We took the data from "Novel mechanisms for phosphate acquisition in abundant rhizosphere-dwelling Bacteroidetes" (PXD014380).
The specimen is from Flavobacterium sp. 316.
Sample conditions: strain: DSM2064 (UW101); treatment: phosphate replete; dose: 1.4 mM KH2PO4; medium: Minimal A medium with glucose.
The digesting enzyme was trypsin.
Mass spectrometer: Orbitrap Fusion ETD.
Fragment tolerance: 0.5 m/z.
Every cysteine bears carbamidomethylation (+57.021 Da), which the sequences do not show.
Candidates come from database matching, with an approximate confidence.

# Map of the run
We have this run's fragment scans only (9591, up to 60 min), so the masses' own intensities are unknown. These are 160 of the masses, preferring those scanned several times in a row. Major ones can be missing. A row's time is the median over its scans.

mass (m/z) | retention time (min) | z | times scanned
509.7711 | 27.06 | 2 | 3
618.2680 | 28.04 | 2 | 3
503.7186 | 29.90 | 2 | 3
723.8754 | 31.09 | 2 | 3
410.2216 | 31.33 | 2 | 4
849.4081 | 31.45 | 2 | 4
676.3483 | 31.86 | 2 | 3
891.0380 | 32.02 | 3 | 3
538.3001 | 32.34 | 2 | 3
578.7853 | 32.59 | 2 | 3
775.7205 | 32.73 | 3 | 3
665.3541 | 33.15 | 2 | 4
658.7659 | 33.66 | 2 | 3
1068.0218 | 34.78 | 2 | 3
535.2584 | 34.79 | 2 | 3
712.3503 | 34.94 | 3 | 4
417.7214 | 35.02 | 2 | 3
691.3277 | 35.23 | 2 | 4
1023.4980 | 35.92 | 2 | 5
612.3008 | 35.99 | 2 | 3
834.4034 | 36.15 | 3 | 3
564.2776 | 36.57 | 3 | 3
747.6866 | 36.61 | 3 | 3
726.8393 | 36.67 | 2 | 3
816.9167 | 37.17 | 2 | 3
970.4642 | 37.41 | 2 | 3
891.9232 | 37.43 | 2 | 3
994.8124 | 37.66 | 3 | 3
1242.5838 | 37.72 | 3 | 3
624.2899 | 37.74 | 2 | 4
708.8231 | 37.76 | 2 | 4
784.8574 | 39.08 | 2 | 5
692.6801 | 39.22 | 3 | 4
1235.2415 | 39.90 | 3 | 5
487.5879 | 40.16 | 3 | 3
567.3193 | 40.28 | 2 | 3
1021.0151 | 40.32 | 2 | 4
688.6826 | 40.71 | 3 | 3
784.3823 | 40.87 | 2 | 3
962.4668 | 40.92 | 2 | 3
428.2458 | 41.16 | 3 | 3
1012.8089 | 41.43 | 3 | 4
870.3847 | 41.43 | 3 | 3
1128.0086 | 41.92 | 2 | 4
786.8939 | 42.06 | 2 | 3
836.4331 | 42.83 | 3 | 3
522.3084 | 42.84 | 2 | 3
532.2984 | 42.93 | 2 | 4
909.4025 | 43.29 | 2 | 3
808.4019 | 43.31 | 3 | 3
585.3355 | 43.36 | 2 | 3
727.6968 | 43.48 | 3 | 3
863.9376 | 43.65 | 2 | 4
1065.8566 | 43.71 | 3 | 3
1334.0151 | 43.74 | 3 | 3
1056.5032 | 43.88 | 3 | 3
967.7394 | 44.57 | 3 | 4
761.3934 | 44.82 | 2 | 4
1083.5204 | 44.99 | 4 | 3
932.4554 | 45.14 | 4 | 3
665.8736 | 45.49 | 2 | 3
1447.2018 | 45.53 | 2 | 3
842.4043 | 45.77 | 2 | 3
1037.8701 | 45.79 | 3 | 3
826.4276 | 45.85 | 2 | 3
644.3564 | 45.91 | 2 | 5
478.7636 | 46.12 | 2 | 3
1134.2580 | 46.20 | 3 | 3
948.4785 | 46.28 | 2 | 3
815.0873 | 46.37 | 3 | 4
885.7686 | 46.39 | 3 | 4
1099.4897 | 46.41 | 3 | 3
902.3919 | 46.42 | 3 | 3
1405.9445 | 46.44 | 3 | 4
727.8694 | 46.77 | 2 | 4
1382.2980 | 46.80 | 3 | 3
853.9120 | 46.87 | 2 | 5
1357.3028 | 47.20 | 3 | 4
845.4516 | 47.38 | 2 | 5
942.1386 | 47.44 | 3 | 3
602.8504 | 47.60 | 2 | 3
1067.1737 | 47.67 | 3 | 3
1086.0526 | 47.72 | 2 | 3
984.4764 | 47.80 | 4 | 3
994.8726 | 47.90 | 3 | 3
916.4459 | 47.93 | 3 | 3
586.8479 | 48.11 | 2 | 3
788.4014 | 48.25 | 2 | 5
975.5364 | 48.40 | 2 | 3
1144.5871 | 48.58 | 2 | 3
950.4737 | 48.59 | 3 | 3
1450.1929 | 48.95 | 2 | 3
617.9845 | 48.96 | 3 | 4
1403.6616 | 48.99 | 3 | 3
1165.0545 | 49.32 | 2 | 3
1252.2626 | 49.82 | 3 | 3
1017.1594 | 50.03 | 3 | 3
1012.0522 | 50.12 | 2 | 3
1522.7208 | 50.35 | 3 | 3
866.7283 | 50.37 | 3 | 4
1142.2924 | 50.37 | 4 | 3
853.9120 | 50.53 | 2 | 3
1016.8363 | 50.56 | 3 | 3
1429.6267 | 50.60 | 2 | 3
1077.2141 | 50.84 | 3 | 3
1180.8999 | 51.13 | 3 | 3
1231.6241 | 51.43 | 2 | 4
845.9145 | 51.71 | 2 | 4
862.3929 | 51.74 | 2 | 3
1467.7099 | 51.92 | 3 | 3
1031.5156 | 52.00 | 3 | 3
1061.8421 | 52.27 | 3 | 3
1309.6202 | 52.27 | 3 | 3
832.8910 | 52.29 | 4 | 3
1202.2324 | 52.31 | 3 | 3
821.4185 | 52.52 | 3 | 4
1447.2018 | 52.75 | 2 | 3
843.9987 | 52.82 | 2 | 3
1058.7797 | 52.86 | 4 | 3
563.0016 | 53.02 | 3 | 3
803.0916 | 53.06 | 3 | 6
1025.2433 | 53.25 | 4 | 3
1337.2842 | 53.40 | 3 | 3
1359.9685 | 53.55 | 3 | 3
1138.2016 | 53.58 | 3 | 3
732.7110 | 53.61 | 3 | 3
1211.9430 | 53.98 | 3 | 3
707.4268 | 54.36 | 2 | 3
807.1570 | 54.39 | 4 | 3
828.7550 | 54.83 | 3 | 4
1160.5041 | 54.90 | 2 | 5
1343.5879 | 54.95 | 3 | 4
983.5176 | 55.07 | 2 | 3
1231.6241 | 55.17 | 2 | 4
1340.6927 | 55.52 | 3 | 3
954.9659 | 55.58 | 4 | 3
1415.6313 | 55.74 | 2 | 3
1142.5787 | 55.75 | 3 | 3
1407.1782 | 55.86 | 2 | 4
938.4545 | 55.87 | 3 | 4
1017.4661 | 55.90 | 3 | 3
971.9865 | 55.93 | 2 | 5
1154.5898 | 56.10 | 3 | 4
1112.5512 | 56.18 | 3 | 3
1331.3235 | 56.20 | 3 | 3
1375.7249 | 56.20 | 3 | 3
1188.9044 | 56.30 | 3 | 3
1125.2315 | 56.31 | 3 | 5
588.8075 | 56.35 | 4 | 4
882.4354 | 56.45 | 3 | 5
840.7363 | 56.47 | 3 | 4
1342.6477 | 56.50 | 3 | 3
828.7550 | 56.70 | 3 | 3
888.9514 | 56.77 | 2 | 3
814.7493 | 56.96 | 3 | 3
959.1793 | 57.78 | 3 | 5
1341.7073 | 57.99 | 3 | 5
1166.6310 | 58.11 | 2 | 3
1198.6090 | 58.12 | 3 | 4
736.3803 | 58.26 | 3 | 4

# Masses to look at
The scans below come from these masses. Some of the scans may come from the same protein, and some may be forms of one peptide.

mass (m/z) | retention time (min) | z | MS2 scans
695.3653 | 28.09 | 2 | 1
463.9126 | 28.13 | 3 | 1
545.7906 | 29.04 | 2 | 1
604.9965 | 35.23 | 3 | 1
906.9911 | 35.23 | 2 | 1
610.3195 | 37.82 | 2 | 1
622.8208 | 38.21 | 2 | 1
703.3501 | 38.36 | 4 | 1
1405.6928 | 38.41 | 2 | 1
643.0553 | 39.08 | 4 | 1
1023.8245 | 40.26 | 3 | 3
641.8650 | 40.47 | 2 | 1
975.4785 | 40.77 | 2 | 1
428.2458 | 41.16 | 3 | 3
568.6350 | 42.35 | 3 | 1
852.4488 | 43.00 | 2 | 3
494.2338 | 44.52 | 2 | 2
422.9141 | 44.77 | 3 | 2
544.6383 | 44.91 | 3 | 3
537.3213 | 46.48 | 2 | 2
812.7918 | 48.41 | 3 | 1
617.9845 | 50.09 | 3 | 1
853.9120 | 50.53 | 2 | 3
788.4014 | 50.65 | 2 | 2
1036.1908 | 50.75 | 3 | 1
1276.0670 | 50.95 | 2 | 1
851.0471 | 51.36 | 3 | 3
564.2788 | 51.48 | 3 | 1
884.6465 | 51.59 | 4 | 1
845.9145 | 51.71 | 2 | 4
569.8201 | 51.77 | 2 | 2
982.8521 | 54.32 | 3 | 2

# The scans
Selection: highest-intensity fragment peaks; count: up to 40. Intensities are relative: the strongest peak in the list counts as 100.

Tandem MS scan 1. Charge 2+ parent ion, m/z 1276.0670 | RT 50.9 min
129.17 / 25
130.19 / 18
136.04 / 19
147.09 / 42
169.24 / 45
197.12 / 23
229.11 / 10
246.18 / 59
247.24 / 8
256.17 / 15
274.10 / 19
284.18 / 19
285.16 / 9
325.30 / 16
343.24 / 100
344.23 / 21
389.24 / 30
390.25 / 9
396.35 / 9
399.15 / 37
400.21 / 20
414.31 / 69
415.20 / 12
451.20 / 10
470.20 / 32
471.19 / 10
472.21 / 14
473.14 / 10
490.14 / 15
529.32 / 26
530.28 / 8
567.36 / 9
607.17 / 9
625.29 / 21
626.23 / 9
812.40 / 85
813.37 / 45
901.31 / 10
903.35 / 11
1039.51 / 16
Potential peptides:
1. CLDTYADFEHMEGGIPWDAPVK, probability 0.99
From: chitinase (NU08_0560, A0A444W5N3, Flavobacterium anhuiense)
Fragment matches:
m/z 343.24: y3
m/z 812.40: y7
m/z 414.31: y4
m/z 246.18: y2
m/z 813.37: y7 isotope
m/z 147.09: y1
m/z 389.24: b3
m/z 529.32: y5
m/z 129.17: y1-H2O
m/z 625.29: a5
m/z 136.04: Imm-Y
m/z 274.10: b2
m/z 1039.51: y10
m/z 325.30: y3-H2O
m/z 490.14: b4
m/z 256.17: b2-H2O
m/z 472.21: b4-H2O
m/z 415.20: y4 isotope
m/z 229.11: y2-NH3
m/z 390.25: b3 isotope
m/z 530.28: y5 isotope

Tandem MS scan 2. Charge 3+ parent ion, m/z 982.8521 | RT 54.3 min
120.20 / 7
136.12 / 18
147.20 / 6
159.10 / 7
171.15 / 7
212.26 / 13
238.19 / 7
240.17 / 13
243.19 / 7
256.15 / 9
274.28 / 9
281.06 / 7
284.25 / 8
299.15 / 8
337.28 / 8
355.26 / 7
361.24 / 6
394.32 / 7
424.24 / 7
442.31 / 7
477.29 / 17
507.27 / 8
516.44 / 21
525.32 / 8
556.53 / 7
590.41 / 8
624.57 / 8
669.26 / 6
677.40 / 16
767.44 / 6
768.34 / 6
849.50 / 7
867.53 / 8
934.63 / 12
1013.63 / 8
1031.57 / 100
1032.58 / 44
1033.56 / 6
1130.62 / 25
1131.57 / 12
Potential peptides:
1. GSIPNSLLNQVDTSFGSVVPGTVSISGSVK, probability 0.90
From: chitinase (NU08_0560, A0A444W5N3, Flavobacterium anhuiense)
Fragment matches:
m/z 1031.57: y11
m/z 1032.58: y11 isotope
m/z 1130.62: y12
m/z 516.44: y11++
m/z 477.29: y5
m/z 677.40: y7
m/z 240.17: b3-H2O
m/z 1131.57: y12 isotope
m/z 934.63: y10
m/z 337.28: b4-H2O
m/z 1013.63: y11-H2O
m/z 590.41: y6
m/z 355.26: b4
m/z 120.20: Imm-F
m/z 669.26: b7
m/z 147.20: y1

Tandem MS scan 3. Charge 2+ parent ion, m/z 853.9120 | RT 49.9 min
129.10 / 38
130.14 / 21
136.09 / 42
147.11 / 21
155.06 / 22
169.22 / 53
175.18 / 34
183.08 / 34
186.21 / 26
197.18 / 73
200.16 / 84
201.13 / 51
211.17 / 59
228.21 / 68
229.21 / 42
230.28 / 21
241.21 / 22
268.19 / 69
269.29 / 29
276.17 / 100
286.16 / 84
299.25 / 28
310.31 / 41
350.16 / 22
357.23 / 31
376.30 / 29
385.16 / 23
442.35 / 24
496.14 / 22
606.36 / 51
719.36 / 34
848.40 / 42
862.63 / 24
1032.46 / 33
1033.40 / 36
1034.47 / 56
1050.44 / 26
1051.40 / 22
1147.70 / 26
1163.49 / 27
Potential peptides:
1. NLAGGM[Oxidation]IWELSQDTR, probability 0.99
From: chitinase (NU08_0560, A0A444W5N3, Flavobacterium anhuiense)
Fragment matches:
m/z 276.17: y2
m/z 200.16: a2
m/z 228.21: b2
m/z 211.17: b2-NH3
m/z 1034.47: y8
m/z 606.36: y5
m/z 848.40: y7
m/z 175.18: y1
m/z 719.36: y6
m/z 299.25: b3
m/z 1147.70: y9
m/z 385.16: a5

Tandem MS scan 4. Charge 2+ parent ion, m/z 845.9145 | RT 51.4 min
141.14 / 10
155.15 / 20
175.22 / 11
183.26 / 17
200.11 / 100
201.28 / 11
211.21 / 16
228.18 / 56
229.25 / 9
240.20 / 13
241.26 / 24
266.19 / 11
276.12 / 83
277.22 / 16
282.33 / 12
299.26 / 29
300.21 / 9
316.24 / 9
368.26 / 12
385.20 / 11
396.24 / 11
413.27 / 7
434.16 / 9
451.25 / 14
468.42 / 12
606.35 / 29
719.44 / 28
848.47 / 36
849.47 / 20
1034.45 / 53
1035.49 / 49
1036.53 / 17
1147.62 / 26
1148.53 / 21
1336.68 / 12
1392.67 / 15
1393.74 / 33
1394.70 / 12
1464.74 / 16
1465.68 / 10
Relative to scan 3, the neutral mass is about 16.00 Da lighter. Recurring here: that scan's b3, y1, y2, y5, y6, y7, y8 and y9.
Potential peptides:
1. NLAGGMIWELSQDTR, probability 0.99
From: chitinase (NU08_0560, A0A444W5N3, Flavobacterium anhuiense)
Fragment matches:
m/z 200.11: a2
m/z 276.12: y2
m/z 228.18: b2
m/z 1034.45: y8
m/z 848.47: y7
m/z 299.26: b3
m/z 606.35: y5
m/z 719.44: y6
m/z 1147.62: y9
m/z 1148.53: y9 isotope
m/z 849.47: y7 isotope
m/z 211.21: b2-NH3
m/z 1392.67: y12
m/z 282.33: b3-NH3
m/z 175.22: y1
m/z 396.24: b5-NH3
m/z 385.20: a5
m/z 413.27: b5

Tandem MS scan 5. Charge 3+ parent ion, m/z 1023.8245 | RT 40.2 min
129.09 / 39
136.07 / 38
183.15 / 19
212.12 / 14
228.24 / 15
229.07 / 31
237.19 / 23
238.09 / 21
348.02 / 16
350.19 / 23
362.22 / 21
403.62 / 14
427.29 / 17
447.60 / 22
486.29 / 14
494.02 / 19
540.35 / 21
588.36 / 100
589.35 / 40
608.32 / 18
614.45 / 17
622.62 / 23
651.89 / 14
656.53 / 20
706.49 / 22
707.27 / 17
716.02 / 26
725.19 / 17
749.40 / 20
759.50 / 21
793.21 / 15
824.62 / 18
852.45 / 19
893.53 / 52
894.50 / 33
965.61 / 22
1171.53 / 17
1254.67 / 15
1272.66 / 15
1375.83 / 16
Potential peptides:
1. IDGSKLTHLNYSFYGTTYDPAHPENTK, probability 0.90
From: chitinase (NU08_0560, A0A444W5N3, Flavobacterium anhuiense)
Fragment matches:
m/z 588.36: y5
m/z 893.53: y8
m/z 589.35: y5 isotope
m/z 129.09: y1-H2O
m/z 136.07: Imm-Y
m/z 894.50: y8 isotope
m/z 229.07: b2
m/z 716.02: y13++
m/z 965.61: b9
m/z 540.35: b10++
m/z 362.22: y3
m/z 852.45: b8
m/z 1171.53: y10
m/z 614.45: b6
m/z 1254.67: y11-H2O
m/z 1272.66: y11

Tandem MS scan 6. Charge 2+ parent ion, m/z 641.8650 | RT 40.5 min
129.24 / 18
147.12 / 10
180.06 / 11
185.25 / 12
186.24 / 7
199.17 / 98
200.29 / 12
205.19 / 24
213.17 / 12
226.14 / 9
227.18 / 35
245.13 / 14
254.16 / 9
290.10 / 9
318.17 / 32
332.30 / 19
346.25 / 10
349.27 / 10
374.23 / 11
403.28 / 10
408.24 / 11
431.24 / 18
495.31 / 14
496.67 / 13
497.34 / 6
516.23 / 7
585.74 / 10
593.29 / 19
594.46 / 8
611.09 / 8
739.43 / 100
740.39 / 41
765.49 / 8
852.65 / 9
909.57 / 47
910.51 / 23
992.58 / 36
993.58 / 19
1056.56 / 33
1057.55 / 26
Potential peptides:
1. LIM[Oxidation]GLPFYGKK, probability 0.99
From: chitinase (NU08_0560, A0A444W5N3, Flavobacterium anhuiense)
Fragment matches:
m/z 739.43: y6
m/z 199.17: a2
m/z 909.57: y8
m/z 740.39: y6 isotope
m/z 227.18: b2
m/z 1056.56: y9
m/z 1057.55: y9 isotope
m/z 910.51: y8 isotope
m/z 332.30: y3
m/z 431.24: b4
m/z 495.31: y4
m/z 374.23: b3
m/z 147.12: y1
m/z 346.25: a3
m/z 403.28: a4
m/z 852.65: y7
m/z 516.23: a5

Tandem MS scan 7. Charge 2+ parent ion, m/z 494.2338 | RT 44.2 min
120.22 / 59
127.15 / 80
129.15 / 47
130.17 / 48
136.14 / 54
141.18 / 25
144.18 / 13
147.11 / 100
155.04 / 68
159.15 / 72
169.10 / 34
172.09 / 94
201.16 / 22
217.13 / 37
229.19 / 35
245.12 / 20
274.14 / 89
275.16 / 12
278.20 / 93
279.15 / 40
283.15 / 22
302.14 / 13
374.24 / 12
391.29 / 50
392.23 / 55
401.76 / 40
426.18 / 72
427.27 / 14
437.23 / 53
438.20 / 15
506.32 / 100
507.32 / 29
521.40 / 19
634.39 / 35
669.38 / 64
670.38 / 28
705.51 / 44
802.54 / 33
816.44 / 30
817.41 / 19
Potential peptides:
1. GNFYDLMK, probability 0.99
From: chitinase (NU08_0560, A0A444W5N3, Flavobacterium anhuiense)
Fragment matches:
m/z 147.11: y1
m/z 506.32: y4
m/z 172.09: b2
m/z 278.20: y2
m/z 155.04: b2-NH3
m/z 669.38: y5
m/z 120.22: Imm-F
m/z 136.14: Imm-Y
m/z 391.29: y3
m/z 129.15: y1-H2O
m/z 816.44: y6
m/z 507.32: y4 isotope
m/z 670.38: y5 isotope
m/z 817.41: y6 isotope
m/z 144.18: a2
m/z 302.14: b3-NH3
m/z 374.24: y3-NH3

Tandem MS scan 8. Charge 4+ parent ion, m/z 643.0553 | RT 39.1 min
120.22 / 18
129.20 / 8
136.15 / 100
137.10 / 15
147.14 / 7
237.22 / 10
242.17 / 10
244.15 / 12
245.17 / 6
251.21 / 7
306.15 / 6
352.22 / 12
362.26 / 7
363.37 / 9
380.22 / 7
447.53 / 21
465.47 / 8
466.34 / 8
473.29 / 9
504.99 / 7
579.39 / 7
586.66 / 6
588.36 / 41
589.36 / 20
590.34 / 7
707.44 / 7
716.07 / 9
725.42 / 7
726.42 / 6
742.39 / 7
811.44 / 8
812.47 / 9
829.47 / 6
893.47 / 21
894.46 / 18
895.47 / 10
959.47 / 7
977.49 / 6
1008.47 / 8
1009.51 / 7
Compared with scan 5, the neutral mass is about 500.26 Da lighter. Recurring here: that scan's y3, y5, y8 and y13++. Shifted by that mass: that scan's b8 to 352.22 (b3 here).
Potential peptides:
1. LTHLNYSFYGTTYDPAHPENTK, probability 0.99
From: chitinase (NU08_0560, A0A444W5N3, Flavobacterium anhuiense)
Fragment matches:
m/z 136.15: Imm-Y
m/z 588.36: y5
m/z 893.47: y8
m/z 447.53: y8++
m/z 589.36: y5 isotope
m/z 120.22: Imm-F
m/z 352.22: b3
m/z 363.37: y6++
m/z 812.47: b7-NH3
m/z 473.29: y4-H2O
m/z 716.07: y13++
m/z 129.20: y1-H2O
m/z 1008.47: y9
m/z 811.44: b7-H2O
m/z 362.26: y3
m/z 504.99: y9++
m/z 959.47: b8-NH3
m/z 579.39: b5
m/z 147.14: y1
m/z 742.39: b6
m/z 829.47: b7

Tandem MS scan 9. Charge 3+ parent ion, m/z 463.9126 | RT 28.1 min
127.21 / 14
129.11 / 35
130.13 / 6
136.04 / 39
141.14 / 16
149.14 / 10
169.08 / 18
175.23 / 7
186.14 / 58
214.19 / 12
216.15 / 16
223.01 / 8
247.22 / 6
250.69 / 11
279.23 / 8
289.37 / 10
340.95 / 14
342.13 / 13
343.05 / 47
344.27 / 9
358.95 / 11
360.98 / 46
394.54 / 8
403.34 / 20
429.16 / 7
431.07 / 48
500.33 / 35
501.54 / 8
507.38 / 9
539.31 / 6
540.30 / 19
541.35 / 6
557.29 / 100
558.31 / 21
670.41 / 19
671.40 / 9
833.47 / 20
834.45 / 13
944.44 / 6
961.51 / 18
Potential peptides:
1. NVSKQYLGPNNR, probability 0.99
From: chitinase (NU08_0560, A0A444W5N3, Flavobacterium anhuiense)
Fragment matches:
m/z 557.29: y5
m/z 186.14: a2
m/z 360.98: b6++
m/z 136.04: Imm-Y
m/z 500.33: y4
m/z 558.31: y5 isotope
m/z 833.47: y7 or b7
m/z 403.34: y3
m/z 670.41: y6
m/z 540.30: b5-NH3 or y5-NH3
m/z 961.51: y8
m/z 214.19: b2
m/z 250.69: y4++
m/z 289.37: y2
m/z 671.40: y6 isotope
m/z 175.23: y1
m/z 429.16: b4
m/z 944.44: y8-NH3

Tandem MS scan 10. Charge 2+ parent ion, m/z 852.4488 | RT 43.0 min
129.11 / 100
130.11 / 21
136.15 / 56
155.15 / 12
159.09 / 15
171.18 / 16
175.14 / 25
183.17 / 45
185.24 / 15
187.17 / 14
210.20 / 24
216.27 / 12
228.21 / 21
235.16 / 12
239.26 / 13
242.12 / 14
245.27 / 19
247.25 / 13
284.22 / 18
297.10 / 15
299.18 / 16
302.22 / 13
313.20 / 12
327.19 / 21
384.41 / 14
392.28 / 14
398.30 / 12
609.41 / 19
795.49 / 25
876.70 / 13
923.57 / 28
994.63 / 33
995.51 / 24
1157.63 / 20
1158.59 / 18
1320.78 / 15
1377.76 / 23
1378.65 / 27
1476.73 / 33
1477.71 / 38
Potential peptides:
1. KVVGYYAQWSIYAR, probability 0.99
From: chitinase (NU08_0560, A0A444W5N3, Flavobacterium anhuiense)
Fragment matches:
m/z 136.15: Imm-Y
m/z 1477.71: y12 isotope
m/z 994.63: y8
m/z 1476.73: y12
m/z 923.57: y7
m/z 795.49: y6
m/z 175.14: y1
m/z 210.20: b2-H2O
m/z 995.51: y8 isotope
m/z 1377.76: y11
m/z 228.21: b2
m/z 327.19: b3
m/z 1157.63: y9
m/z 609.41: y5
m/z 1158.59: y9 isotope
m/z 299.18: a3
m/z 159.09: Imm-W
m/z 1320.78: y10
m/z 392.28: y3-NH3
m/z 384.41: b4

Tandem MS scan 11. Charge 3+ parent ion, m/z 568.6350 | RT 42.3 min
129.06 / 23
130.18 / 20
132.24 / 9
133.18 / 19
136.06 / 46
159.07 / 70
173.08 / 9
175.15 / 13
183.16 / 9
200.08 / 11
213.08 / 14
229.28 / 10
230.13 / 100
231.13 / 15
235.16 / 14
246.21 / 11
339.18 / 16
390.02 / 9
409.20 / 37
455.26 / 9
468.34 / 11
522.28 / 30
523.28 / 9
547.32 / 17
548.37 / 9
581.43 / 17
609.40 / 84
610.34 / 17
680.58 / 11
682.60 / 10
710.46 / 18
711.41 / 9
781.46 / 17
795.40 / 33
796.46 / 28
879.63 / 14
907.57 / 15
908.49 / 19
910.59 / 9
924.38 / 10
The same neutral mass as scan 10, in a different charge state. Shared peaks include scan 10's y1, y5 and y6.
Potential peptides:
1. KVVGYYAQWSIYAR, probability 0.99
From: chitinase (NU08_0560, A0A444W5N3, Flavobacterium anhuiense)
Fragment matches:
m/z 609.40: y5
m/z 159.07: Imm-W
m/z 136.06: Imm-Y
m/z 409.20: y3
m/z 795.40: y6
m/z 522.28: y4
m/z 710.46: b6
m/z 547.32: b5
m/z 610.34: y5 isotope
m/z 781.46: b7
m/z 175.15: y1
m/z 246.21: y2
m/z 523.28: y4 isotope
m/z 711.41: b6 isotope
m/z 455.26: b8++

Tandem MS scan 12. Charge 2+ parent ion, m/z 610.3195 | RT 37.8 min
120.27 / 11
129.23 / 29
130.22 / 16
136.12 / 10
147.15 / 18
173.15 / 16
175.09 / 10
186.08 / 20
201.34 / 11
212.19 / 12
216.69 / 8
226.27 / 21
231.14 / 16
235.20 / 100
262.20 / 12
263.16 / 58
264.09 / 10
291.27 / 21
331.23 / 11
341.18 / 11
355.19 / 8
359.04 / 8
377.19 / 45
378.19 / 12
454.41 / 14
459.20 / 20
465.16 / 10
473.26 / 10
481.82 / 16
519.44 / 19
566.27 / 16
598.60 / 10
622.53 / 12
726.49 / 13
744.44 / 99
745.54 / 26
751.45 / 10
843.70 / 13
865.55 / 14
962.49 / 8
Potential peptides:
1. DFNVPKIDGSK, probability 0.99
From: chitinase (NU08_0560, A0A444W5N3, Flavobacterium anhuiense)
Fragment matches:
m/z 235.20: a2
m/z 744.44: y7
m/z 263.16: b2
m/z 377.19: b3
m/z 129.23: y1-H2O
m/z 745.54: y7 isotope
m/z 291.27: y3
m/z 459.20: b4-NH3
m/z 519.44: y5
m/z 147.15: y1
m/z 726.49: y7-H2O
m/z 378.19: b3 isotope
m/z 120.27: Imm-F

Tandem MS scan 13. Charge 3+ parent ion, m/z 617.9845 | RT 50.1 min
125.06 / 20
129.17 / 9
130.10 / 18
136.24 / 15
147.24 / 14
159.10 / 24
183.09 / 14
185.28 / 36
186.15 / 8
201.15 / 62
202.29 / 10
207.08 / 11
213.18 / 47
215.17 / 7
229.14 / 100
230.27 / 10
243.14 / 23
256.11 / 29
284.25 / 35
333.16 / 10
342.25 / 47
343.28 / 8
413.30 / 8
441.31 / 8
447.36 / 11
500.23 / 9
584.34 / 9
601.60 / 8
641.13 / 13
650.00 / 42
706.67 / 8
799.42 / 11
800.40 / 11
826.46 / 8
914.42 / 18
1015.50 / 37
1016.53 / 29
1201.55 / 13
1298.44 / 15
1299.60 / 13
Potential peptides:
1. VEIVLPWTDNTHNWK, probability 0.99
From: chitinase (NU08_0560, A0A444W5N3, Flavobacterium anhuiense)
Fragment matches:
m/z 229.14: b2
m/z 201.15: a2
m/z 342.25: b3
m/z 650.00: y10++
m/z 1015.50: y8
m/z 1016.53: y8 isotope
m/z 159.10: Imm-W
m/z 914.42: y7
m/z 130.10: y1-NH3
m/z 147.24: y1
m/z 1201.55: y9
m/z 799.42: y6
m/z 447.36: y3
m/z 333.16: y2
m/z 129.17: y1-H2O
m/z 584.34: y4
m/z 601.60: y9++
m/z 413.30: a4
m/z 441.31: b4
m/z 706.67: y11++
m/z 215.17: y3-H2O++

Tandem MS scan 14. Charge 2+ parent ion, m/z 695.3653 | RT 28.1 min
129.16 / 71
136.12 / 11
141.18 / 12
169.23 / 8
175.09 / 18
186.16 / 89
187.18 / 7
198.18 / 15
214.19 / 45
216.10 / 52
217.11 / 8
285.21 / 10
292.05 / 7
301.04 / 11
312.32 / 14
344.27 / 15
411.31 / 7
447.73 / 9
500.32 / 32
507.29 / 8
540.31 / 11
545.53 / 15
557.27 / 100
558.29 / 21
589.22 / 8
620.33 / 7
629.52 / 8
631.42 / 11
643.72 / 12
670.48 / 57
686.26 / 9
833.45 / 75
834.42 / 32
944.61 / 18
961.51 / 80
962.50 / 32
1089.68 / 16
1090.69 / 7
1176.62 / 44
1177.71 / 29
Same neutral mass as scan 9, in a different charge state and at about the same time. Recurring here: that scan's b2, y1, y4, y5, y6 and y8.
Potential peptides:
1. NVSKQYLGPNNR, probability 0.99
From: chitinase (NU08_0560, A0A444W5N3, Flavobacterium anhuiense)
Fragment matches:
m/z 557.27: y5
m/z 186.16: a2
m/z 961.51: y8
m/z 833.45: y7
m/z 670.48: y6
m/z 214.19: b2
m/z 1176.62: y10
m/z 500.32: y4
m/z 834.42: y7 isotope
m/z 962.50: y8 isotope
m/z 1177.71: y10 isotope
m/z 558.29: y5 isotope
m/z 175.09: y1
m/z 1089.68: y9
m/z 545.53: y9++
m/z 540.31: b5-NH3 or y5-NH3
m/z 136.12: Imm-Y
m/z 301.04: b3
m/z 686.26: parent-H2O++
m/z 629.52: y11-H2O++
m/z 589.22: y10++
m/z 411.31: b4-H2O
m/z 1090.69: y9 isotope

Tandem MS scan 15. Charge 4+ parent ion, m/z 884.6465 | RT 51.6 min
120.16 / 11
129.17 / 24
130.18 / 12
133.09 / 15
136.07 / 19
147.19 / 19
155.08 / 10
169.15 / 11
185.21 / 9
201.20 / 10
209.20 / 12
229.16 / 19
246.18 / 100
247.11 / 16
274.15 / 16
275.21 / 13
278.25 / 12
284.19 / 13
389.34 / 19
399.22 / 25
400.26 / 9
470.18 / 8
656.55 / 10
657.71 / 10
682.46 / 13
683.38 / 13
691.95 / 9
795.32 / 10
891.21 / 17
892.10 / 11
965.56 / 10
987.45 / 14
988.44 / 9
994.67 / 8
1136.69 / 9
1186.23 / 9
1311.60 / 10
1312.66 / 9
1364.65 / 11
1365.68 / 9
Against scan 1, the neutral mass is about 984.44 Da heavier. The peaks in common include scan 1's b2, b3 and y1.
Potential peptides:
1. CLDTYADFEHM[Oxidation]EGGIPWDAPVKGNFYDLMK, probability 0.90
From: chitinase (NU08_0560, A0A444W5N3, Flavobacterium anhuiense)
Fragment matches:
m/z 246.18: a2
m/z 129.17: y1-H2O
m/z 389.34: b3
m/z 136.07: Imm-Y
m/z 147.19: y1
m/z 891.21: y15++
m/z 274.15: b2
m/z 133.09: a1
m/z 987.45: y8
m/z 278.25: y2
m/z 120.16: Imm-F
m/z 656.55: y11++
m/z 1311.60: y11
m/z 1312.66: y11 isotope
m/z 691.95: y12++
m/z 988.44: y8 isotope

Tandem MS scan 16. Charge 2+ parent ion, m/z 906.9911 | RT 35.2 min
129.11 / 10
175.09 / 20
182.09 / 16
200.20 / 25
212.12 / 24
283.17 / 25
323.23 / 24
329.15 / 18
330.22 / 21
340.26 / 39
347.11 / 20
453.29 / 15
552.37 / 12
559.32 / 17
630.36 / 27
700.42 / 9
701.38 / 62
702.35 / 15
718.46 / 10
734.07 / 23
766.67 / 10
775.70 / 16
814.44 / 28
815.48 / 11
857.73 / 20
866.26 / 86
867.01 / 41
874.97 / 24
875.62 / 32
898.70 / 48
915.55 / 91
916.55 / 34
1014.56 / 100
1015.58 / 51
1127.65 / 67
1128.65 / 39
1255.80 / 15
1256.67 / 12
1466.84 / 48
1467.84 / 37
Potential peptides:
1. QAM[Oxidation]PNKLVTIAAGNNVR, probability 0.99
From: chitinase (NU08_0560, A0A444W5N3, Flavobacterium anhuiense)
Fragment matches:
m/z 1014.56: y10
m/z 915.55: y9
m/z 1127.65: y11
m/z 701.38: y7
m/z 1015.58: y10 isotope
m/z 1466.84: y14
m/z 1128.65: y11 isotope
m/z 1467.84: y14 isotope
m/z 916.55: y9 isotope
m/z 814.44: y8
m/z 630.36: y6
m/z 200.20: b2
m/z 734.07: y14++
m/z 330.22: b3-NH3
m/z 175.09: y1
m/z 347.11: b3
m/z 329.15: b3-H2O
m/z 559.32: y5
m/z 182.09: b2-H2O
m/z 702.35: y7 isotope
m/z 1255.80: y12
m/z 1256.67: y12 isotope
m/z 815.48: y8 isotope

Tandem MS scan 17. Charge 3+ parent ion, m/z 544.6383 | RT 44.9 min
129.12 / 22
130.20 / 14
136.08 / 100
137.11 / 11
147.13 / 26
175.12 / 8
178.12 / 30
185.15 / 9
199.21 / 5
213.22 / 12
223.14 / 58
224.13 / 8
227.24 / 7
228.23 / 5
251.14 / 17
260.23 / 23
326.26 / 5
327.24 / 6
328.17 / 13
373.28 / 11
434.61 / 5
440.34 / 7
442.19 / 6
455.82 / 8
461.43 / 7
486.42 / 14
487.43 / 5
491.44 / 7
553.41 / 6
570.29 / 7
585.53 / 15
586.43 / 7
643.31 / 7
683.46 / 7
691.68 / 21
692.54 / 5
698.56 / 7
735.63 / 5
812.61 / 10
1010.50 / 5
Potential peptides:
1. YSPDDNKNLVLLLK, probability 0.99
From: chitinase (NU08_0560, A0A444W5N3, Flavobacterium anhuiense)
Fragment matches:
m/z 136.08: Imm-Y
m/z 223.14: a2
m/z 147.13: y1
m/z 260.23: y2
m/z 129.12: y1-H2O
m/z 691.68: y12++
m/z 251.14: b2
m/z 585.53: y5 or y10++
m/z 486.42: y4
m/z 373.28: y3
m/z 812.61: y7
m/z 698.56: y6
m/z 487.43: y4 isotope

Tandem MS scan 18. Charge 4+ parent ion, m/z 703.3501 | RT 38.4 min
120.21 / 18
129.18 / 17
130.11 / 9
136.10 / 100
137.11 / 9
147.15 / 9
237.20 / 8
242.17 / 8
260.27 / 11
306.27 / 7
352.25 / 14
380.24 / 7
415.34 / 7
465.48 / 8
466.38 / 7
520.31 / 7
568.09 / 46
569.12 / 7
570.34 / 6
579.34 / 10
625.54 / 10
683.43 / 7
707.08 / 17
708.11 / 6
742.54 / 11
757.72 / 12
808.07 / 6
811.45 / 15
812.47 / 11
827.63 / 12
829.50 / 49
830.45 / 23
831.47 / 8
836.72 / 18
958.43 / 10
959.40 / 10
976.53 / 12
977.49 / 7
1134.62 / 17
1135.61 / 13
Relative to scan 8, this peptide measures about 241.18 Da heavier. The peaks in common include scan 8's b3, b5, b6 and y1. Shifted by that mass, divided by the ion's charge: that scan's y8 to 1134.62 (y10 here), y8++ to 568.09 (y10++ here), y9++ to 625.54 (y11++ here), y13++ to 836.72 (y15++ here).
Potential peptides:
1. LTHLNYSFYGTTYDPAHPENTKLK, probability 0.99
From: chitinase (NU08_0560, A0A444W5N3, Flavobacterium anhuiense)
Fragment matches:
m/z 136.10: Imm-Y
m/z 829.50: y7 or b7
m/z 568.09: y10++
m/z 120.21: Imm-F
m/z 836.72: y15++
m/z 129.18: y1-H2O
m/z 1134.62: y10
m/z 707.08: y12++
m/z 811.45: b7-H2O or y7-H2O
m/z 352.25: b3
m/z 1135.61: y10 isotope
m/z 976.53: b8
m/z 757.72: y13++
m/z 827.63: y15-H2O++
m/z 742.54: b6
m/z 260.27: y2
m/z 625.54: y11++
m/z 579.34: b5
m/z 958.43: b8-H2O
m/z 147.15: y1
m/z 242.17: y2-H2O
m/z 977.49: b8 isotope
m/z 808.07: y14++

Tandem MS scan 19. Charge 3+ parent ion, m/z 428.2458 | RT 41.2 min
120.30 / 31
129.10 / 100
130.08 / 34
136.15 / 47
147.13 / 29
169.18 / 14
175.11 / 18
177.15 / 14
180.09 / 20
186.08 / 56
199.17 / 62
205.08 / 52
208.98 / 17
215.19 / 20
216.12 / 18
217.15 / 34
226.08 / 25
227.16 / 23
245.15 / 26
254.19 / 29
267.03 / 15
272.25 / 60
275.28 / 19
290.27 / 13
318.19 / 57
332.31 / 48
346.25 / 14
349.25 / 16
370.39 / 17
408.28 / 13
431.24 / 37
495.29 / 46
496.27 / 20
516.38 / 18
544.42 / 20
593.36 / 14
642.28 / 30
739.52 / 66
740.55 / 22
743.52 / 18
The same neutral mass as scan 6, in a different charge state. The peaks in common include that scan's b4, y1, y3, y4 and y6.
Potential peptides:
1. LIM[Oxidation]GLPFYGKK, probability 0.99
From: chitinase (NU08_0560, A0A444W5N3, Flavobacterium anhuiense)
Fragment matches:
m/z 129.10: y1-H2O
m/z 739.52: y6
m/z 199.17: a2
m/z 332.31: y3
m/z 136.15: Imm-Y
m/z 495.29: y4
m/z 431.24: b4
m/z 642.28: y5
m/z 147.13: y1
m/z 740.55: y6 isotope
m/z 544.42: b5
m/z 496.27: y4 isotope
m/z 275.28: y2
m/z 370.39: y6++
m/z 346.25: a3

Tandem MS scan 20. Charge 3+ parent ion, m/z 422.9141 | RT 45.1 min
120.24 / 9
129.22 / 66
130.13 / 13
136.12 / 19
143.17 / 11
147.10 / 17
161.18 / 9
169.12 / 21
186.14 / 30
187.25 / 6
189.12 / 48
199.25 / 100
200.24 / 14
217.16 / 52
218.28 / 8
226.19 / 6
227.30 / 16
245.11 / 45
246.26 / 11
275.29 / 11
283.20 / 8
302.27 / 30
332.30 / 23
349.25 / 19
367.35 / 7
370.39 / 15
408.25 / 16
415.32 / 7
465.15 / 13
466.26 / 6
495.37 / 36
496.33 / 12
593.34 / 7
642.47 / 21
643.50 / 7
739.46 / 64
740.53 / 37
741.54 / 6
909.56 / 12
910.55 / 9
Compared with scan 6, this peptide measures about 15.99 Da lighter. The peaks in common include that scan's b2, y1, y3, y4, y6 and y8. Moved by the same mass: that scan's b4 to 415.32.
Potential peptides:
1. LIMGLPFYGKK, probability 0.99
From: chitinase (NU08_0560, A0A444W5N3, Flavobacterium anhuiense)
Fragment matches:
m/z 199.25: a2
m/z 129.22: y1-H2O
m/z 739.46: y6
m/z 740.53: y6 isotope
m/z 495.37: y4
m/z 332.30: y3
m/z 642.47: y5
m/z 136.12: Imm-Y
m/z 147.10: y1
m/z 227.30: b2
m/z 370.39: y6++
m/z 909.56: y8
m/z 496.33: y4 isotope
m/z 275.29: y2
m/z 120.24: Imm-F
m/z 910.55: y8 isotope
m/z 643.50: y5 isotope
m/z 415.32: b4

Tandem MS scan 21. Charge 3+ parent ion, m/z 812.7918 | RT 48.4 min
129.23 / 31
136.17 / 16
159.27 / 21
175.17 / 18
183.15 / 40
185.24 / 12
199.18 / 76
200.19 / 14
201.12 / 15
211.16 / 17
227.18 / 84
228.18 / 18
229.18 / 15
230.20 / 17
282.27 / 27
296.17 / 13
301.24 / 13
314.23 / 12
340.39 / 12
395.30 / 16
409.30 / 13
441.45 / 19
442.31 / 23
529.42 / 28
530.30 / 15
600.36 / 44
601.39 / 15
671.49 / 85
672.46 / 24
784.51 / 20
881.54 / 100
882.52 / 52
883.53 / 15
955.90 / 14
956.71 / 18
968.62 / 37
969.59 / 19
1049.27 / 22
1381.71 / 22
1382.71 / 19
Potential peptides:
1. ILISVGGWTKGQDLSPIAASPVAR, probability 0.99
From: chitinase (NU08_0560, A0A444W5N3, Flavobacterium anhuiense)
Fragment matches:
m/z 881.54: y9
m/z 671.49: y7
m/z 227.18: b2
m/z 199.18: a2
m/z 882.52: y9 isotope
m/z 600.36: y6
m/z 968.62: y10
m/z 529.42: y5
m/z 672.46: y7 isotope
m/z 442.31: y4
m/z 1049.27: y21++
m/z 1381.71: y14
m/z 159.27: Imm-W
m/z 784.51: y8
m/z 969.59: y10 isotope
m/z 441.45: y9++
m/z 1382.71: y14 isotope
m/z 175.17: y1
m/z 601.39: y6 isotope
m/z 955.90: y19++
m/z 409.30: b4-H2O
m/z 340.39: b3

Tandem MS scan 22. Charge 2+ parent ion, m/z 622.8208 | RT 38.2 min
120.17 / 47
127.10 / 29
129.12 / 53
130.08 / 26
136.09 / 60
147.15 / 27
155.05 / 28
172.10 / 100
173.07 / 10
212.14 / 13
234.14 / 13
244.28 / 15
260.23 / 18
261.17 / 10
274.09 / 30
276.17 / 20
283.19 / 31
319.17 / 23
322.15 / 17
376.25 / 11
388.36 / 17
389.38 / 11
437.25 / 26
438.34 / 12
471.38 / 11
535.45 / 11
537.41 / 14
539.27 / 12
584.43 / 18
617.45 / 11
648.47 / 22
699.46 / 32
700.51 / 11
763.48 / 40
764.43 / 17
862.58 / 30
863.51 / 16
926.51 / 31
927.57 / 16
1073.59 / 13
Against scan 7, this peptide measures about 257.17 Da heavier. Shared peaks include scan 7's b2 and y1. Shifted by that mass: that scan's y2 to 535.45 (y4 here), y3 to 648.47 (y5 here), y4 to 763.48 (y6 here), y5 to 926.51 (y7 here), y6 to 1073.59 (y8 here).
Potential peptides:
1. GNFYDLM[Oxidation]KLK, probability 0.99
From: chitinase (NU08_0560, A0A444W5N3, Flavobacterium anhuiense)
Fragment matches:
m/z 172.10: b2
m/z 136.09: Imm-Y
m/z 129.12: y1-H2O
m/z 120.17: Imm-F
m/z 763.48: y6
m/z 926.51: y7
m/z 155.05: b2-NH3
m/z 147.15: y1
m/z 319.17: b3
m/z 648.47: y5
m/z 260.23: y2
m/z 388.36: y3
m/z 764.43: y6 isotope
m/z 927.57: y7 isotope
m/z 537.41: y8++
m/z 1073.59: y8
m/z 535.45: y4

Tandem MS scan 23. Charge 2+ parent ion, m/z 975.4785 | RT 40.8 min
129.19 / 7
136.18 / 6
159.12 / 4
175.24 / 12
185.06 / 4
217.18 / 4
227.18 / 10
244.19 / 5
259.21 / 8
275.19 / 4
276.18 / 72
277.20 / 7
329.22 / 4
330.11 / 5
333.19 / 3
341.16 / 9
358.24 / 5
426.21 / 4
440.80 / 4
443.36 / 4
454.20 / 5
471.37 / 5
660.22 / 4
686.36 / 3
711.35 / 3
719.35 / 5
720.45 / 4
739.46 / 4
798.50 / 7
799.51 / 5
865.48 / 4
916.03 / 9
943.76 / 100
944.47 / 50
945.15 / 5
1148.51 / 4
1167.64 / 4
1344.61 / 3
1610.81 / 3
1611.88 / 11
Against scan 3, this peptide measures about 243.13 Da heavier. The peaks in common include scan 3's y1, y2 and y6. Shifted by that mass: that scan's b2 to 471.37 (b4 here).
Potential peptides:
1. SRNLAGGM[Oxidation]IWELSQDTR, probability 0.99
From: a variant or close relative of chitinase (NU08_0560, A0A444W5N3, Flavobacterium anhuiense)
Fragment matches:
m/z 276.18: y2
m/z 175.24: y1
m/z 227.18: b2-NH3
m/z 341.16: b3-NH3
m/z 259.21: y2-NH3
m/z 358.24: b3
m/z 719.35: y6
m/z 330.11: a3
m/z 454.20: b4-NH3
m/z 244.19: b2
m/z 471.37: b4
m/z 159.12: Imm-W
m/z 443.36: a4
m/z 1344.61: b12

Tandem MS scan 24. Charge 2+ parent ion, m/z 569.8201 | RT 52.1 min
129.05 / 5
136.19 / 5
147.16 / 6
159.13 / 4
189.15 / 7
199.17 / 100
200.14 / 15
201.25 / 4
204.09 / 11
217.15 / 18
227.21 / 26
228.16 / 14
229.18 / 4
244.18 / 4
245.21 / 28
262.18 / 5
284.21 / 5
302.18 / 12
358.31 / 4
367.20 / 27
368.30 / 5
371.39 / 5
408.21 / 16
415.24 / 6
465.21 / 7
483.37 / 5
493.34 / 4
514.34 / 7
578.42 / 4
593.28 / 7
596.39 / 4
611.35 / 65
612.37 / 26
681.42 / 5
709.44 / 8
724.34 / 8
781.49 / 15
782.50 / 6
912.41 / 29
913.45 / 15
Compared with scan 20, the neutral mass is about 128.09 Da lighter. Recurring here: that scan's b2, b4 and y1. Moved by the same mass: scan 20's y3 to 204.09 (y2 here), y4 to 367.20 (y3 here), y5 to 514.34 (y4 here), y6 to 611.35 (y5 here), y8 to 781.49 (y7 here).
Potential peptides:
1. LIMGLPFYGK, probability 0.99
From: chitinase (NU08_0560, A0A444W5N3, Flavobacterium anhuiense)
Fragment matches:
m/z 199.17: a2
m/z 611.35: y5
m/z 912.41: y8
m/z 367.20: y3
m/z 227.21: b2
m/z 612.37: y5 isotope
m/z 781.49: y7
m/z 913.45: y8 isotope
m/z 204.09: y2
m/z 724.34: y6
m/z 514.34: y4
m/z 593.28: y5-H2O
m/z 782.50: y7 isotope
m/z 415.24: b4
m/z 147.16: y1
m/z 129.05: y1-H2O
m/z 136.19: Imm-Y
m/z 368.30: y3 isotope
m/z 358.31: b3

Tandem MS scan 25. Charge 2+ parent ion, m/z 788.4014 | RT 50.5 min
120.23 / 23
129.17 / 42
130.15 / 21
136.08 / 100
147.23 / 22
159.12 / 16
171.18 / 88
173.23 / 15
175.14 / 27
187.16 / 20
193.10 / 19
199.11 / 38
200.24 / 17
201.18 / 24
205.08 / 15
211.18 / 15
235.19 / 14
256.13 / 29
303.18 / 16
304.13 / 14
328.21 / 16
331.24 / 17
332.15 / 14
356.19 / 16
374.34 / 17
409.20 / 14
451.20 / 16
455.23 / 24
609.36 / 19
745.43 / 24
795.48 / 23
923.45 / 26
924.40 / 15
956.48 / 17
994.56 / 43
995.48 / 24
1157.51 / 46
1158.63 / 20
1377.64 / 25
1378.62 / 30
Relative to scan 10, the neutral mass is about 128.09 Da lighter. The peaks in common include that scan's y1, y5, y6, y7, y8, y9 and y11. Moved by the same mass: scan 10's b3 to 199.11 (b2 here), b4 to 256.13 (b3 here).
Potential peptides:
1. VVGYYAQWSIYAR, probability 0.99
From: chitinase (NU08_0560, A0A444W5N3, Flavobacterium anhuiense)
Fragment matches:
m/z 136.08: Imm-Y
m/z 171.18: a2
m/z 1157.51: y9
m/z 994.56: y8
m/z 199.11: b2
m/z 256.13: b3
m/z 175.14: y1
m/z 923.45: y7
m/z 1377.64: y11
m/z 995.48: y8 isotope
m/z 795.48: y6
m/z 1158.63: y9 isotope
m/z 609.36: y5
m/z 159.12: Imm-W
m/z 924.40: y7 isotope
m/z 409.20: y3

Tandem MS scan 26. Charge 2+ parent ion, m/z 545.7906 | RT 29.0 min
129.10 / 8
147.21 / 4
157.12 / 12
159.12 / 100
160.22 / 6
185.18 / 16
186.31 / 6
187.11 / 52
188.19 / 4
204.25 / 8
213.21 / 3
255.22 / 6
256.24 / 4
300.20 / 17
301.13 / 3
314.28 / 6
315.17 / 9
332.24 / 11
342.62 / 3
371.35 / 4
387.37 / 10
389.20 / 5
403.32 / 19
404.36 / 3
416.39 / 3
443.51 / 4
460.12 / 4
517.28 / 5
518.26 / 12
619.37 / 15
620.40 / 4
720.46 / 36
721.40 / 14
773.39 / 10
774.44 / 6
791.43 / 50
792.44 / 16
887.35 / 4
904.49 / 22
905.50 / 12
Potential peptides:
1. SVLATTDAQGK, probability 0.99
From: chitinase (NU08_0560, A0A444W5N3, Flavobacterium anhuiense)
Fragment matches:
m/z 159.12: a2
m/z 187.11: b2
m/z 791.43: y8
m/z 720.46: y7
m/z 904.49: y9
m/z 403.32: y4
m/z 300.20: b3
m/z 792.44: y8 isotope
m/z 619.37: y6
m/z 721.40: y7 isotope
m/z 518.26: y5
m/z 905.50: y9 isotope
m/z 332.24: y3
m/z 387.37: y8-H2O++
m/z 773.39: y8-H2O
m/z 315.17: y3-NH3
m/z 204.25: y2
m/z 129.10: y1-H2O
m/z 314.28: y3-H2O
m/z 371.35: b4
m/z 147.21: y1
m/z 620.40: y6 isotope
m/z 404.36: y4 isotope

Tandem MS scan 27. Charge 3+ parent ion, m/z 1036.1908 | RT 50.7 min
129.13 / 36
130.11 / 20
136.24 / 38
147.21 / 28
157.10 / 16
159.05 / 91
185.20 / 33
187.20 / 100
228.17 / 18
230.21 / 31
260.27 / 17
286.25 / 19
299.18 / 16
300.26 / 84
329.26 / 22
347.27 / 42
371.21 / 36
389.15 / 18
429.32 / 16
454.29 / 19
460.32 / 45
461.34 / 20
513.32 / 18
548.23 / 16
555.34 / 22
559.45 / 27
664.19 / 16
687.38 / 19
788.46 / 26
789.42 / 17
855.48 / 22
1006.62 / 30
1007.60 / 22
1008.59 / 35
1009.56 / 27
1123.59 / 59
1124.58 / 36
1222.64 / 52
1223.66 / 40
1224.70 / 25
Potential peptides: no reliable match

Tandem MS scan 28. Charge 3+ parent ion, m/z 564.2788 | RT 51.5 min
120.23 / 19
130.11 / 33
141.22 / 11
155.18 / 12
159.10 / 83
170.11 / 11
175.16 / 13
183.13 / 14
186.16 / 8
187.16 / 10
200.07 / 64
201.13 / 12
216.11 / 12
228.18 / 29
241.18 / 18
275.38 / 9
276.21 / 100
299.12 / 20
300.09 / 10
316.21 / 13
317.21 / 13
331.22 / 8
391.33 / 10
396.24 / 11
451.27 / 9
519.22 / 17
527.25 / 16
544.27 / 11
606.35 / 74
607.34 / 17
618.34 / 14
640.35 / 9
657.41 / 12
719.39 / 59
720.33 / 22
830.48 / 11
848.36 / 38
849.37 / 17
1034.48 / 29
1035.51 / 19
The same neutral mass as scan 4, in a different charge state and at about the same time. The peaks in common include scan 4's b2, b3, y1, y2, y5, y6, y7 and y8.
Potential peptides:
1. NLAGGMIWELSQDTR, probability 0.99
From: chitinase (NU08_0560, A0A444W5N3, Flavobacterium anhuiense)
Fragment matches:
m/z 276.21: y2
m/z 159.10: Imm-W
m/z 606.35: y5
m/z 200.07: a2
m/z 719.39: y6
m/z 848.36: y7
m/z 228.18: b2
m/z 1034.48: y8
m/z 720.33: y6 isotope
m/z 299.12: b3
m/z 1035.51: y8 isotope
m/z 519.22: y4
m/z 607.34: y5 isotope
m/z 849.37: y7 isotope
m/z 527.25: b6-NH3
m/z 175.16: y1
m/z 657.41: b7
m/z 544.27: b6
m/z 396.24: b5-NH3
m/z 391.33: y3

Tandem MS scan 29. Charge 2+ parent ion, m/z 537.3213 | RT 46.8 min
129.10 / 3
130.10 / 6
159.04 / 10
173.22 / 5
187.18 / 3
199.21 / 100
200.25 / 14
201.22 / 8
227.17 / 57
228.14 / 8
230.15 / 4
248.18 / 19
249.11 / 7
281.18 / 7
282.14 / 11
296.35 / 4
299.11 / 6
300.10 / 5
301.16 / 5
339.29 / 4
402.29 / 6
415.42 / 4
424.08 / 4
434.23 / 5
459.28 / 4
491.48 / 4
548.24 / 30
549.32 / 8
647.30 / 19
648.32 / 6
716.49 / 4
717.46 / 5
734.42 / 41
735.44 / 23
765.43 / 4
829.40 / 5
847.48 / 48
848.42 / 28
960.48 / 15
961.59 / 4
Potential peptides:
1. ILISVGGWTK, probability 0.99
From: chitinase (NU08_0560, A0A444W5N3, Flavobacterium anhuiense)
Fragment matches:
m/z 199.21: a2
m/z 227.17: b2
m/z 847.48: y8
m/z 734.42: y7
m/z 548.24: y5
m/z 848.42: y8 isotope
m/z 735.44: y7 isotope
m/z 647.30: y6
m/z 248.18: y2
m/z 960.48: y9
m/z 159.04: Imm-W
m/z 549.32: y5 isotope
m/z 648.32: y6 isotope
m/z 130.10: y1-NH3
m/z 829.40: y8-H2O
m/z 434.23: y3
m/z 230.15: y2-H2O
m/z 716.49: y7-H2O
m/z 961.59: y9 isotope
m/z 129.10: y1-H2O

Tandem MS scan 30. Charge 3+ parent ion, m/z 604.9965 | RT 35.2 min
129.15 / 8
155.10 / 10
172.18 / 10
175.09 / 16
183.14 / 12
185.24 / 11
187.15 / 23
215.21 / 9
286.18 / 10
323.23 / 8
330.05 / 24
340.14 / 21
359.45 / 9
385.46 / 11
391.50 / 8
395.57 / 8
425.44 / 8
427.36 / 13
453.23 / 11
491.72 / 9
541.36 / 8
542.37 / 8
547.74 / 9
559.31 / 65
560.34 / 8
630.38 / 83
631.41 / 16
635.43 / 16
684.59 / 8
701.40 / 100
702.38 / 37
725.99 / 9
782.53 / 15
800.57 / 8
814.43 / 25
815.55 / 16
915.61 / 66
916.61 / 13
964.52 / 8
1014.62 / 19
Same neutral mass as scan 16, in a different charge state and at about the same time. Recurring here: scan 16's y1, y5, y6, y7, y8, y9 and y10.
Potential peptides:
1. QAM[Oxidation]PNKLVTIAAGNNVR, probability 0.90
From: chitinase (NU08_0560, A0A444W5N3, Flavobacterium anhuiense)
Fragment matches:
m/z 701.40: y7
m/z 630.38: y6
m/z 915.61: y9
m/z 559.31: y5
m/z 702.38: y7 isotope
m/z 814.43: y8
m/z 330.05: b3-NH3
m/z 1014.62: y10
m/z 631.41: y6 isotope
m/z 815.55: y8 isotope
m/z 175.09: y1
m/z 916.61: y9 isotope
m/z 183.14: b2-NH3
m/z 172.18: a2
m/z 542.37: y5-NH3
m/z 541.36: y5-H2O
m/z 560.34: y5 isotope

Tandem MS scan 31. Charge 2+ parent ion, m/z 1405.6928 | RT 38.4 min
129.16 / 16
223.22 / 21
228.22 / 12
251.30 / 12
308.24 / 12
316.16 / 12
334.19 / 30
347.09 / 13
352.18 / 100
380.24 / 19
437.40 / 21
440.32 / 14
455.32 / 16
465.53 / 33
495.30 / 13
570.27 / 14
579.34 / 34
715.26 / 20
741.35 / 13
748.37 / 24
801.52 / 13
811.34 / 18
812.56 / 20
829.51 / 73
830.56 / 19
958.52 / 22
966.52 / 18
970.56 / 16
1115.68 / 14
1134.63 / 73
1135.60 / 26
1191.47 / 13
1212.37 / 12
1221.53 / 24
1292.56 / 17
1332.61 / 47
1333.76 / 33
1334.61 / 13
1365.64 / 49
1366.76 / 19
The same neutral mass as scan 18, in a different charge state and at about the same time. The peaks in common include that scan's b3, b5 and y10.
Potential peptides:
1. LTHLNYSFYGTTYDPAHPENTKLK, probability 0.90
From: chitinase (NU08_0560, A0A444W5N3, Flavobacterium anhuiense)
Fragment matches:
m/z 352.18: b3
m/z 1134.63: y10
m/z 829.51: y7
m/z 1332.61: b23++
m/z 579.34: b5
m/z 334.19: b3-H2O
m/z 1135.60: y10 isotope
m/z 748.37: y13-H2O++
m/z 958.52: b8-H2O
m/z 812.56: y7-NH3 or b7-NH3
m/z 830.56: y7 isotope
m/z 811.34: b7-H2O
m/z 966.52: y8
m/z 129.16: y1-H2O
m/z 801.52: a7

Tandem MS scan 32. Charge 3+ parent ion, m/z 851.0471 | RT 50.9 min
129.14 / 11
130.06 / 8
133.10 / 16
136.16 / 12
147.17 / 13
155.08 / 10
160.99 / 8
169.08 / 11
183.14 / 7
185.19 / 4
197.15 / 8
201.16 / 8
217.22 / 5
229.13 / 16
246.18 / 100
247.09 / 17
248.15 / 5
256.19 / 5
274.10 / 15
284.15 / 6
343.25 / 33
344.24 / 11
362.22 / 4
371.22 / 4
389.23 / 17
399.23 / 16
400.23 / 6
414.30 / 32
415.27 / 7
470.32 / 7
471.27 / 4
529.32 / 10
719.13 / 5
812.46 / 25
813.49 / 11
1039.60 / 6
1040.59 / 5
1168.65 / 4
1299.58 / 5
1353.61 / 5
Same neutral mass as scan 1, at another charge and at about the same time. Shared peaks include scan 1's b3, y1, y2, y3, y4, y5, y7 and y10.
Potential peptides:
1. CLDTYADFEHMEGGIPWDAPVK, probability 0.99
From: chitinase (NU08_0560, A0A444W5N3, Flavobacterium anhuiense)
Fragment matches:
m/z 246.18: y2
m/z 343.25: y3
m/z 414.30: y4
m/z 812.46: y7
m/z 389.23: b3
m/z 229.13: y2-NH3
m/z 133.10: a1
m/z 274.10: b2
m/z 147.17: y1
m/z 136.16: Imm-Y
m/z 813.49: y7 isotope
m/z 129.14: y1-H2O
m/z 529.32: y5
m/z 415.27: y4 isotope
m/z 1039.60: y10
m/z 1299.58: y12
m/z 719.13: y13++
m/z 1168.65: y11
m/z 371.22: b3-H2O

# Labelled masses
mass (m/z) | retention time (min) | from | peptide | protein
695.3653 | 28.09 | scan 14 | NVSKQYLGPNNR | chitinase (A0A444W5N3)
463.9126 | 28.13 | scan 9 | NVSKQYLGPNNR | chitinase (A0A444W5N3)
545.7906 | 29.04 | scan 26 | SVLATTDAQGK | chitinase (A0A444W5N3)
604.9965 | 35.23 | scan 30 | QAM[Oxidation]PNKLVTIAAGNNVR | chitinase (A0A444W5N3)
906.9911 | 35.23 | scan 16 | QAM[Oxidation]PNKLVTIAAGNNVR | chitinase (A0A444W5N3)
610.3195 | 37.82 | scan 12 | DFNVPKIDGSK | chitinase (A0A444W5N3)
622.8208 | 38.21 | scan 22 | GNFYDLM[Oxidation]KLK | chitinase (A0A444W5N3)
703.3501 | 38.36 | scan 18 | LTHLNYSFYGTTYDPAHPENTKLK | chitinase (A0A444W5N3)
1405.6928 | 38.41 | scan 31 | LTHLNYSFYGTTYDPAHPENTKLK | chitinase (A0A444W5N3)
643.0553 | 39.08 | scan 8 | LTHLNYSFYGTTYDPAHPENTK | chitinase (A0A444W5N3)
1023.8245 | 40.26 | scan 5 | IDGSKLTHLNYSFYGTTYDPAHPENTK | chitinase (A0A444W5N3)
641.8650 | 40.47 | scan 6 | LIM[Oxidation]GLPFYGKK | chitinase (A0A444W5N3)
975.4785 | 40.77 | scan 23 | SRNLAGGM[Oxidation]IWELSQDTR | a variant or close relative of chitinase (A0A444W5N3)
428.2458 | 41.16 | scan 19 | LIM[Oxidation]GLPFYGKK | chitinase (A0A444W5N3)
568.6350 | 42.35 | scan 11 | KVVGYYAQWSIYAR | chitinase (A0A444W5N3)
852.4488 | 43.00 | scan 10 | KVVGYYAQWSIYAR | chitinase (A0A444W5N3)
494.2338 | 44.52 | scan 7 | GNFYDLMK | chitinase (A0A444W5N3)
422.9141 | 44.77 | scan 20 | LIMGLPFYGKK | chitinase (A0A444W5N3)
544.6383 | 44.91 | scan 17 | YSPDDNKNLVLLLK | chitinase (A0A444W5N3)
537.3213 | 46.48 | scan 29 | ILISVGGWTK | chitinase (A0A444W5N3)
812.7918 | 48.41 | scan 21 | ILISVGGWTKGQDLSPIAASPVAR | chitinase (A0A444W5N3)
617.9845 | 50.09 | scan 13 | VEIVLPWTDNTHNWK | chitinase (A0A444W5N3)
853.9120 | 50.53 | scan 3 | NLAGGM[Oxidation]IWELSQDTR | chitinase (A0A444W5N3)
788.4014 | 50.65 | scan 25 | VVGYYAQWSIYAR | chitinase (A0A444W5N3)
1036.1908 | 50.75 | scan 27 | unknown | -
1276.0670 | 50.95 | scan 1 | CLDTYADFEHMEGGIPWDAPVK | chitinase (A0A444W5N3)
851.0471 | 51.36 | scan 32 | CLDTYADFEHMEGGIPWDAPVK | chitinase (A0A444W5N3)
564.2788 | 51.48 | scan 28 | NLAGGMIWELSQDTR | chitinase (A0A444W5N3)
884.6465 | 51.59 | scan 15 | CLDTYADFEHM[Oxidation]EGGIPWDAPVKGNFYDLMK | chitinase (A0A444W5N3)
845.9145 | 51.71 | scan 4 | NLAGGMIWELSQDTR | chitinase (A0A444W5N3)
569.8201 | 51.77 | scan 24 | LIMGLPFYGK | chitinase (A0A444W5N3)
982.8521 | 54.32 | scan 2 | GSIPNSLLNQVDTSFGSVVPGTVSISGSVK | chitinase (A0A444W5N3)

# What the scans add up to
- Scans 1, 2, 3, 4, 5, 6, 7, 8, 9, 10, 11, 12, 13, 14, 15, 16, 17, 18, 19, 20, 21, 22, 23, 24, 25, 26, 28, 29, 30, 31 and 32: 22 peptides of chitinase (NU08_0560, A0A444W5N3, Flavobacterium anhuiense) or of its close relatives.